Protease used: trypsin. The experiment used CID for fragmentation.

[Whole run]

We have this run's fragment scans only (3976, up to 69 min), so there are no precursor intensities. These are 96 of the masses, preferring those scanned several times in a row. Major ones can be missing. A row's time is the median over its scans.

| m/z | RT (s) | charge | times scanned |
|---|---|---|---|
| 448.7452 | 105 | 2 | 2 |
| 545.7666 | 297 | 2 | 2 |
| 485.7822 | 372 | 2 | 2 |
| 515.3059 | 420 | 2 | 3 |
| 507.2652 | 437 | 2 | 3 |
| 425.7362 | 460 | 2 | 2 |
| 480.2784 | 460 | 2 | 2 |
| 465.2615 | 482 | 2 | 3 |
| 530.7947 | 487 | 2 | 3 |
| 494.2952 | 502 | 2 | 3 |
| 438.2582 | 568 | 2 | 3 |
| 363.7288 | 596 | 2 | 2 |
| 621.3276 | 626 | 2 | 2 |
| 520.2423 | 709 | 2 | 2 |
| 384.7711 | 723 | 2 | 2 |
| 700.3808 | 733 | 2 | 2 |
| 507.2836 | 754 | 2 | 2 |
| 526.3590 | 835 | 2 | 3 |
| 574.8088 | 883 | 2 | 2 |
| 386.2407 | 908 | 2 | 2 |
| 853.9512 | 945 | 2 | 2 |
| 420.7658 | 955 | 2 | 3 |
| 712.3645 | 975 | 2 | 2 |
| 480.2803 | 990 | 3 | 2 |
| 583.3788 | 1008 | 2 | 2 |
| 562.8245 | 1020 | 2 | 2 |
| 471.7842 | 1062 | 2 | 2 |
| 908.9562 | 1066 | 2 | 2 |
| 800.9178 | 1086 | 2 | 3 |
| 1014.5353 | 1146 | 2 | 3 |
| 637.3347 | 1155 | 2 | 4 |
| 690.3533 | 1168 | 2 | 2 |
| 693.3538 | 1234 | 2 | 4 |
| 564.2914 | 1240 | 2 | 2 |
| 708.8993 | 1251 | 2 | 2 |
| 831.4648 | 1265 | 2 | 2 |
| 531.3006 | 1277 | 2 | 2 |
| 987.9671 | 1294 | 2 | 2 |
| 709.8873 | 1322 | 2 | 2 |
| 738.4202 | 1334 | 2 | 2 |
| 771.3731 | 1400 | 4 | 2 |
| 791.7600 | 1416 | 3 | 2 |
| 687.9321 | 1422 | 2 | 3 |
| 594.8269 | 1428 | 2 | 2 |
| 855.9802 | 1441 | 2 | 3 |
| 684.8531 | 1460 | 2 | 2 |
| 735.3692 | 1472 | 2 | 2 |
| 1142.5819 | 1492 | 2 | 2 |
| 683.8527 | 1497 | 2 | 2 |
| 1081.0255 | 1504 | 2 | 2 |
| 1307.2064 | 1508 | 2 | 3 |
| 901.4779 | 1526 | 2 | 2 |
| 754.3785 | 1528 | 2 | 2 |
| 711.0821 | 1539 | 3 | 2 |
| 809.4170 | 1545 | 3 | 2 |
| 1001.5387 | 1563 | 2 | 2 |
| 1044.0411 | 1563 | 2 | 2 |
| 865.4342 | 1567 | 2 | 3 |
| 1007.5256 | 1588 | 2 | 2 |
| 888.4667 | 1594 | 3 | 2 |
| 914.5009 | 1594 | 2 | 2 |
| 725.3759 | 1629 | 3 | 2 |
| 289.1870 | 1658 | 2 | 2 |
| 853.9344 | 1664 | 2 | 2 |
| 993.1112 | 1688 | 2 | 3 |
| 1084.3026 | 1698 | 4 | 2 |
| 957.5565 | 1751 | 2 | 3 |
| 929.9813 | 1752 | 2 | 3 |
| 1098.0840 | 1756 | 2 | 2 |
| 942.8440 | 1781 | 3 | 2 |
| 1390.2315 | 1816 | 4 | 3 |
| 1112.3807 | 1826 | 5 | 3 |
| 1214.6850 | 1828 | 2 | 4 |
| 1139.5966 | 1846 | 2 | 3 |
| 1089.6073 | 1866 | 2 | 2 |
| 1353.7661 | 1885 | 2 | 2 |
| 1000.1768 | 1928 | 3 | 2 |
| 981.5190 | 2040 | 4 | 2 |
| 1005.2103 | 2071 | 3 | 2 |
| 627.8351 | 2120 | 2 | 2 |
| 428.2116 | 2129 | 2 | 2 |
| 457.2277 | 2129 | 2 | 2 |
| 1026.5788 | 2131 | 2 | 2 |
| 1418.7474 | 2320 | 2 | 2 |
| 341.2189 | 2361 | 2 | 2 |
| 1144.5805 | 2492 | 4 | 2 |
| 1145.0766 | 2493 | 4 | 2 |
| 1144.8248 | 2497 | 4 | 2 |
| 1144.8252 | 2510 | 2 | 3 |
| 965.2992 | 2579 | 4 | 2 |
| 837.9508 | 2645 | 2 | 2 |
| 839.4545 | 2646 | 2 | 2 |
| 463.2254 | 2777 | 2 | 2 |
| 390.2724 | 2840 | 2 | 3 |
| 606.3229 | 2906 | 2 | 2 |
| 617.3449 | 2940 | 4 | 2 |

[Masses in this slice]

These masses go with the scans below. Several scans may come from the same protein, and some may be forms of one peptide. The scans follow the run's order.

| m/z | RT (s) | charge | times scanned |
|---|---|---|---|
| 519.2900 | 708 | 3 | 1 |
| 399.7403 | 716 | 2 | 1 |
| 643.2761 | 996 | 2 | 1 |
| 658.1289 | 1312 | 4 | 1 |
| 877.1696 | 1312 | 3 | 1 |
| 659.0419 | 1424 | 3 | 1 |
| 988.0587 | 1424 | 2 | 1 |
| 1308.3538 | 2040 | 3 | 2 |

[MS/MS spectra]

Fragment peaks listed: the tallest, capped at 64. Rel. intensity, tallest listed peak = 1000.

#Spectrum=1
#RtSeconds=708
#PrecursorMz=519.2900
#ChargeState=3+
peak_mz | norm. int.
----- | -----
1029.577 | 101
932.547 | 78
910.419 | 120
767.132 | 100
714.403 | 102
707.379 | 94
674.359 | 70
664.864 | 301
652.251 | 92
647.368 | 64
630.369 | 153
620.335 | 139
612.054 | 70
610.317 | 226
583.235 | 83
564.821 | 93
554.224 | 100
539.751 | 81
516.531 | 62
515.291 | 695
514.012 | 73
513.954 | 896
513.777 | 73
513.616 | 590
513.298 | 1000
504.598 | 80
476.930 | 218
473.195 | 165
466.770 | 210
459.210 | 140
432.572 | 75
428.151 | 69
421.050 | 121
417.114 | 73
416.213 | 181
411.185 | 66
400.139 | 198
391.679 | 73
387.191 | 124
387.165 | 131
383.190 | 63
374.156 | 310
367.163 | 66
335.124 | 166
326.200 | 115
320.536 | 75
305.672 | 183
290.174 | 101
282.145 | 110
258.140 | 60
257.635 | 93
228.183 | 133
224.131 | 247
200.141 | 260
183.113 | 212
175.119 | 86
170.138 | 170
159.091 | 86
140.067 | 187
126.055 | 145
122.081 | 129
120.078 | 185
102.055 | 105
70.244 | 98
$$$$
Candidate: QVAEVPPKEFQKR (prob. 0.99)
Peak assignments: immonium E = 102.06, immonium F = 120.08, y1 = 175.12, a2 = 200.14, b3-NH3 = 282.15, b4-NH3 = 411.19, y7^2 = 466.77, parent-H2O^3 = 513.30, parent-NH3^3 = 513.62, parent-NH3^3 iso1 = 513.95, y8^2 = 515.29, y9^2 = 564.82, y10-H2O^2 = 620.34, y11^2 = 664.86, y5 = 707.38, y12^2 = 714.40, y7 = 932.55, y8 = 1029.58

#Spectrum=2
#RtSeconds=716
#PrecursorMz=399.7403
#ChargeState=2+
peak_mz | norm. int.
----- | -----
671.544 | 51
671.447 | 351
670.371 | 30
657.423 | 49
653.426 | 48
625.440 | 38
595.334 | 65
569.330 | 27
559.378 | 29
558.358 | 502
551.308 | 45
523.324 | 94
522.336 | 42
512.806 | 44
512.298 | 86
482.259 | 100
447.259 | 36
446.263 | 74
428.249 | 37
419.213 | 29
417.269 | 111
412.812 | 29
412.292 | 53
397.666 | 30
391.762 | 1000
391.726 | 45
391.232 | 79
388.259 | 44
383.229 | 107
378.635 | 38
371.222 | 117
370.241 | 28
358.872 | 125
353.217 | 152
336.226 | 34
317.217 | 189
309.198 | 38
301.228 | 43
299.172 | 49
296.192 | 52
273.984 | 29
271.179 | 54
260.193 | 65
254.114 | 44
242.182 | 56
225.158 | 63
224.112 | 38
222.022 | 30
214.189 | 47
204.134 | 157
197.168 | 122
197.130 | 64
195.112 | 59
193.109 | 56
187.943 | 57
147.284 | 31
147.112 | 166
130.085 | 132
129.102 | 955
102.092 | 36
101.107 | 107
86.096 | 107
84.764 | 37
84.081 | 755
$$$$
Candidate: [-17.0265]-QIKELGK (prob. 0.95)
Peak assignments: immonium K-NH3 = 84.08, immonium L/I = 86.10, immonium K = 101.11, y1-H2O = 129.10, y1-NH3 = 130.09, y1 = 147.11, a2 = 197.13, y2 = 204.13, y3 = 317.22, b3 = 353.22, y4-H2O = 428.25, y4 = 446.26, b4 = 482.26, b5 = 595.33

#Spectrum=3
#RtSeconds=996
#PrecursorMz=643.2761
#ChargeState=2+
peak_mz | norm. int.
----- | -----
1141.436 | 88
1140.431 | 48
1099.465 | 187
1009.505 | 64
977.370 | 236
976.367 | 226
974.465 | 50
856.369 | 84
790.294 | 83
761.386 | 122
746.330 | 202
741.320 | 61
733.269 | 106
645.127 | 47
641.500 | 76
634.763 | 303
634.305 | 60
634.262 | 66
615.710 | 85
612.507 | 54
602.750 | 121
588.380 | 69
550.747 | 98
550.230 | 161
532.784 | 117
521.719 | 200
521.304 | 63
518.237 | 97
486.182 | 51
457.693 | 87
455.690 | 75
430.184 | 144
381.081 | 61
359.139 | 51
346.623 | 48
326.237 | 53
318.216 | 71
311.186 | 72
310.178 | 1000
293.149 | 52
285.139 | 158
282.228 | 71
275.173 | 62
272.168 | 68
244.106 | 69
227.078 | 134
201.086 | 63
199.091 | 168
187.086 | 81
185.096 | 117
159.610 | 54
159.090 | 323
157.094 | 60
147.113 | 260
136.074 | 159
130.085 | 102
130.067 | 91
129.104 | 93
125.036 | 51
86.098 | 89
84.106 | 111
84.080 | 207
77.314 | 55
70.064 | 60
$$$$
Candidate: WGWDC[+57.0215]RDYK (prob. 0.99)
Peak assignments: immonium K-NH3 = 84.08, y1-NH3 = 130.09, immonium Y = 136.07, y1 = 147.11, immonium W = 159.09, b2 = 244.11, y2-NH3 = 293.15, y2 = 310.18, b3 = 430.18, y7^2 = 521.72, y8^2 = 550.23, parent-H2O^2 = 634.26, parent-NH3^2 = 634.76, y5 = 741.32, y6 = 856.37, b7 = 976.37, b7 iso1 = 977.37, y8 = 1099.47

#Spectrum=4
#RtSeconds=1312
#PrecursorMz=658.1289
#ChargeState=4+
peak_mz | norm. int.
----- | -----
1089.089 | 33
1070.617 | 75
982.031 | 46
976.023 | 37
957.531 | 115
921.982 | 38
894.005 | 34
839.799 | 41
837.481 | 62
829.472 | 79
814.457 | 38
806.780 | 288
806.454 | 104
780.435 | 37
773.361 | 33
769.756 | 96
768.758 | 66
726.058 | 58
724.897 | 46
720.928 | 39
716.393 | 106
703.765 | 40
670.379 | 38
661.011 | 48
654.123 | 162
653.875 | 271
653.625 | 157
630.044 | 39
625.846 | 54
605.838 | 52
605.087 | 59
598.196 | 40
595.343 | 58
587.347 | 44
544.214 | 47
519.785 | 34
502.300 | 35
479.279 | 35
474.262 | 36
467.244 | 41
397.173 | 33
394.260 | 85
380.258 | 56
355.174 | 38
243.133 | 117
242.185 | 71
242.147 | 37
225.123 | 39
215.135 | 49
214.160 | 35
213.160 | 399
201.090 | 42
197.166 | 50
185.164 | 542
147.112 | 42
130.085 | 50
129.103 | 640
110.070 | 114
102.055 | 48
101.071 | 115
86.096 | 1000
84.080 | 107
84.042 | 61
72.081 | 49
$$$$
Candidate: IVLKPVHTDADIEKIQLEIQAGAK (prob. 0.99)
Peak assignments: immonium V = 72.08, immonium K-NH3 = 84.08, immonium L/I = 86.10, immonium Q = 101.07, immonium E = 102.06, immonium H = 110.07, y1-H2O = 129.10, y1-NH3 = 130.09, y1 = 147.11, a2 = 185.16, b2 = 213.16, int(IE-H2O) = 225.12, int(IQ) = 242.15, int(LK) = 242.19, int(IE) = 243.13, b7^2 = 394.26, y5 = 474.26, y9^2 = 479.28, b9^2 = 502.30, y6 = 587.35, b11^2 = 595.34, y22^4 = 605.09, parent-H2O^4 = 653.63, parent-NH3^4 = 653.88, parent-NH3^4 iso1 = 654.12, y7 = 716.39, y13^2 = 720.93, y20^3 = 726.06, y21^3 = 768.76, b14^2 = 780.44, y22^3 = 806.45, y8 = 829.47, y17^2 = 921.98, y9 = 957.53, y10 = 1070.62

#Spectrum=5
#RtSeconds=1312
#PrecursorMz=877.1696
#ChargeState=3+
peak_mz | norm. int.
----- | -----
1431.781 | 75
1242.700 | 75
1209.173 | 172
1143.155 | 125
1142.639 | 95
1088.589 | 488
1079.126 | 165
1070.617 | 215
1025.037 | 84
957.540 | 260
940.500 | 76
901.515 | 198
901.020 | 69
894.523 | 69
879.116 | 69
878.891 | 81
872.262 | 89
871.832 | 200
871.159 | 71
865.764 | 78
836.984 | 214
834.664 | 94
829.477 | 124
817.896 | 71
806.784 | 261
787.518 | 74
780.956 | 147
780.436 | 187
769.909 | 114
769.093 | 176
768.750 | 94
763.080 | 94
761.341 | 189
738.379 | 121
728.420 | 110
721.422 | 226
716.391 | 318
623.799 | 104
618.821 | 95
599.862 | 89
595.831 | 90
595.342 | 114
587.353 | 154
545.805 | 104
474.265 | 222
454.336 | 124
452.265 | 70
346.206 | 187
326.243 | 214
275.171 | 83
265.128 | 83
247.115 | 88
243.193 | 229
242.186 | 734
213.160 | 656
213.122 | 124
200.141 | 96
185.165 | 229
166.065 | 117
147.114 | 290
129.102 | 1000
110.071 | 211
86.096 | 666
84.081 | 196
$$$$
Same neutral mass as scan 4, at another charge and at about the same time. Recurring here: that scan's b14^2, y1, y5, y6, y7, y8, y9 and y10.
Candidate: IVLKPVHTDADIEKIQLEIQAGAK (prob. 0.99)
Peak assignments: immonium K-NH3 = 84.08, immonium L/I = 86.10, immonium H = 110.07, y1-H2O = 129.10, y1 = 147.11, a2 = 185.17, y2-H2O = 200.14, b2 = 213.16, int(LK) = 242.19, y3 = 275.17, b3 = 326.24, y4 = 346.21, b4 = 454.34, y5 = 474.27, y6 = 587.35, b11^2 = 595.34, y11^2 = 599.86, y7 = 716.39, b14^2 = 780.44, b7 = 787.52, y8 = 829.48, b15^2 = 836.98, parent-H2O^3 = 871.16, b16^2 = 901.02, y9-NH3 = 940.50, y9 = 957.54, y10 = 1070.62, y20^2 = 1088.59, b20^2 = 1142.64, y22^2 = 1209.17, b13 = 1431.78

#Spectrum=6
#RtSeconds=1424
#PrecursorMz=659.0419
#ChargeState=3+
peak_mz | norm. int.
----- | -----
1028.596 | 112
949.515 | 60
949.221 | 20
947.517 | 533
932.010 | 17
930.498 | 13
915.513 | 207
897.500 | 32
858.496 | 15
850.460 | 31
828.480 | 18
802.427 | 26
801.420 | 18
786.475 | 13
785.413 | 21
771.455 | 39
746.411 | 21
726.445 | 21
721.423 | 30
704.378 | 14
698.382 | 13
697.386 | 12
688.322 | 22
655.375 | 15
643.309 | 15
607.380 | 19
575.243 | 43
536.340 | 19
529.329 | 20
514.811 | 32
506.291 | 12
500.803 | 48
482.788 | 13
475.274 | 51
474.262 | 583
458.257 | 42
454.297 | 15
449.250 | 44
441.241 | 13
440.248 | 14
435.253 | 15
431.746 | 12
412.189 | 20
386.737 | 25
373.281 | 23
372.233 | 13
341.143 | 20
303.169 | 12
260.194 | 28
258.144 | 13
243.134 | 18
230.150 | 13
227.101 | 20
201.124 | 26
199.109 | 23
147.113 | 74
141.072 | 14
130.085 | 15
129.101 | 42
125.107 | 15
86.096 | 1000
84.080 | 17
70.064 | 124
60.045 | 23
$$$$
Candidate: LSSKLEISGLPENAYLLK (prob. 0.99)
Peak assignments: immonium S = 60.05, immonium P = 70.06, immonium K-NH3 = 84.08, immonium L/I = 86.10, y1-H2O = 129.10, y1-NH3 = 130.09, y1 = 147.11, int(PE-CO) = 199.11, b2 = 201.12, int(PE) = 227.10, int(LE) = 243.13, int(ISG) = 258.14, y2 = 260.19, int(PEN) = 341.14, y3 = 373.28, b9-H2O^2 = 449.25, b9^2 = 458.26, y8^2 = 474.26, b10-NH3^2 = 506.29, b10^2 = 514.81, b5 = 529.33, y4 = 536.34, int(PENAY) = 575.24, y5 = 607.38, y6 = 721.42, b7 = 771.46, y7 = 850.46, b8 = 858.50, b9-H2O = 897.50, b9 = 915.51, y8-NH3 = 930.50, y8 = 947.52, b10 = 1028.60

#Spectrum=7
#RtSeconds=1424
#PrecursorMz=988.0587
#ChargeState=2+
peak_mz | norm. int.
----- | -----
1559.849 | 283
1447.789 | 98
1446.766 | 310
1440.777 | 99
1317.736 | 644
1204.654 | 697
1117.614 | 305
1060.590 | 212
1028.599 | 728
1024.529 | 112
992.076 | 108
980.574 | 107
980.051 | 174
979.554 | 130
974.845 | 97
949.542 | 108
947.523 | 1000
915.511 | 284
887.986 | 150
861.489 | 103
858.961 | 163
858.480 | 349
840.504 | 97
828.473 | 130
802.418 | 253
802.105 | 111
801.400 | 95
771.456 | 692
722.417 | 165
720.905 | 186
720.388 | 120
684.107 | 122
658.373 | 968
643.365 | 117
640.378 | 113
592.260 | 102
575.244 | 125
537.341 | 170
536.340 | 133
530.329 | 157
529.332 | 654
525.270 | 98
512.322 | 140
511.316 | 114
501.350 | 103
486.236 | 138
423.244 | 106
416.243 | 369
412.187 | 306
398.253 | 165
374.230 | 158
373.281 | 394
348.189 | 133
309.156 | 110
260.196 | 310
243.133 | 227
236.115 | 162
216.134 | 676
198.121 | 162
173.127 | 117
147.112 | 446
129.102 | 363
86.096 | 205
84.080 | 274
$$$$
Same neutral mass as scan 6, at another charge and at about the same time. The peaks in common include that scan's b8, b9, b10, y1, y2, y3, y4 and y8.
Candidate: LSSKLEISGLPENAYLLK (prob. 0.99)
Peak assignments: immonium K-NH3 = 84.08, immonium L/I = 86.10, y1-H2O = 129.10, y1 = 147.11, a2 = 173.13, int(SK-H2O) = 198.12, int(SK) = 216.13, int(LE) = 243.13, y2 = 260.20, int(AYL) = 348.19, y3 = 373.28, b4 = 416.24, b5-H2O = 511.32, b5 = 529.33, y4 = 536.34, int(PENAY) = 575.24, b6-H2O = 640.38, b6 = 658.37, b14^2 = 720.39, b7 = 771.46, b8 = 858.48, y16^2 = 887.99, b9 = 915.51, y8 = 947.52, parent-NH3^2 = 979.55, parent-NH3^2 iso1 = 980.05, b10 = 1028.60, y9 = 1060.59, y10 = 1117.61, y11 = 1204.65, y12 = 1317.74, y13 = 1446.77, y14 = 1559.85

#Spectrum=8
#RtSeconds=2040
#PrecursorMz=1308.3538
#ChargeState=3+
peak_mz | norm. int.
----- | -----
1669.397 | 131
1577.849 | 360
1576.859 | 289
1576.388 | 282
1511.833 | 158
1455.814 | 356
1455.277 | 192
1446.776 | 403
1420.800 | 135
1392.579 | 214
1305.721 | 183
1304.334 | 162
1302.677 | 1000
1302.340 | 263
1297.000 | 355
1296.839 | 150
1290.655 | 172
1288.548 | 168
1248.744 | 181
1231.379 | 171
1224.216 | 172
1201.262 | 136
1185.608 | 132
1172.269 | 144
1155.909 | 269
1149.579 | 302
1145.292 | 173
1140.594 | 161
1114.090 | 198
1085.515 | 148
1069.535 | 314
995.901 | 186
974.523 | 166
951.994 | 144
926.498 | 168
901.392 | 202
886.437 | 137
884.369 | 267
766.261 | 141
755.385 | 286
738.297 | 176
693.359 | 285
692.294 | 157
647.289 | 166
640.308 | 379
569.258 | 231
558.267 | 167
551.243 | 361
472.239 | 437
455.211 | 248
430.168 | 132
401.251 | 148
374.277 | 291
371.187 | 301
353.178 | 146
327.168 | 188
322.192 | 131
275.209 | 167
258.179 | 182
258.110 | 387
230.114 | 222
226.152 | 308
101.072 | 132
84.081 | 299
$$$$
Candidate: QELTNWEIAQTVLVALHSSSPTQEVMEEATLIVKK (prob. 0.90)
Peak assignments: immonium K-NH3 = 84.08, a1 = 101.07, a2 = 230.11, b2 = 258.11, y2-NH3 = 258.18, y2 = 275.21, int(PTQ) = 327.17, b3-H2O = 353.18, b3 = 371.19, y3 = 374.28, b4-NH3 = 455.21, b4 = 472.24, b5-NH3 = 569.26, b7-NH3 = 884.37, b7 = 901.39, b9 = 1085.52, y20^2 = 1114.09, y21-H2O^2 = 1140.59, parent-H2O^3 = 1302.34, parent-NH3^3 = 1302.68, y27-NH3^2 = 1446.78, y27^2 = 1455.28, y28^2 = 1511.83, y30^2 = 1669.40

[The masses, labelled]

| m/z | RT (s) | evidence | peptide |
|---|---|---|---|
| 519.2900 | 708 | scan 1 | QVAEVPPKEFQKR |
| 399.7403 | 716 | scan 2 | [-17.0265]-QIKELGK |
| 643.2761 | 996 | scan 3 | WGWDC[+57.0215]RDYK |
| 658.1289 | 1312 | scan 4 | IVLKPVHTDADIEKIQLEIQAGAK |
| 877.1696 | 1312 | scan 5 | IVLKPVHTDADIEKIQLEIQAGAK |
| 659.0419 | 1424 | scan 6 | LSSKLEISGLPENAYLLK |
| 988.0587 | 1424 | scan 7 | LSSKLEISGLPENAYLLK |
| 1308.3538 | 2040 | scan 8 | QELTNWEIAQTVLVALHSSSPTQEVMEEATLIVKK |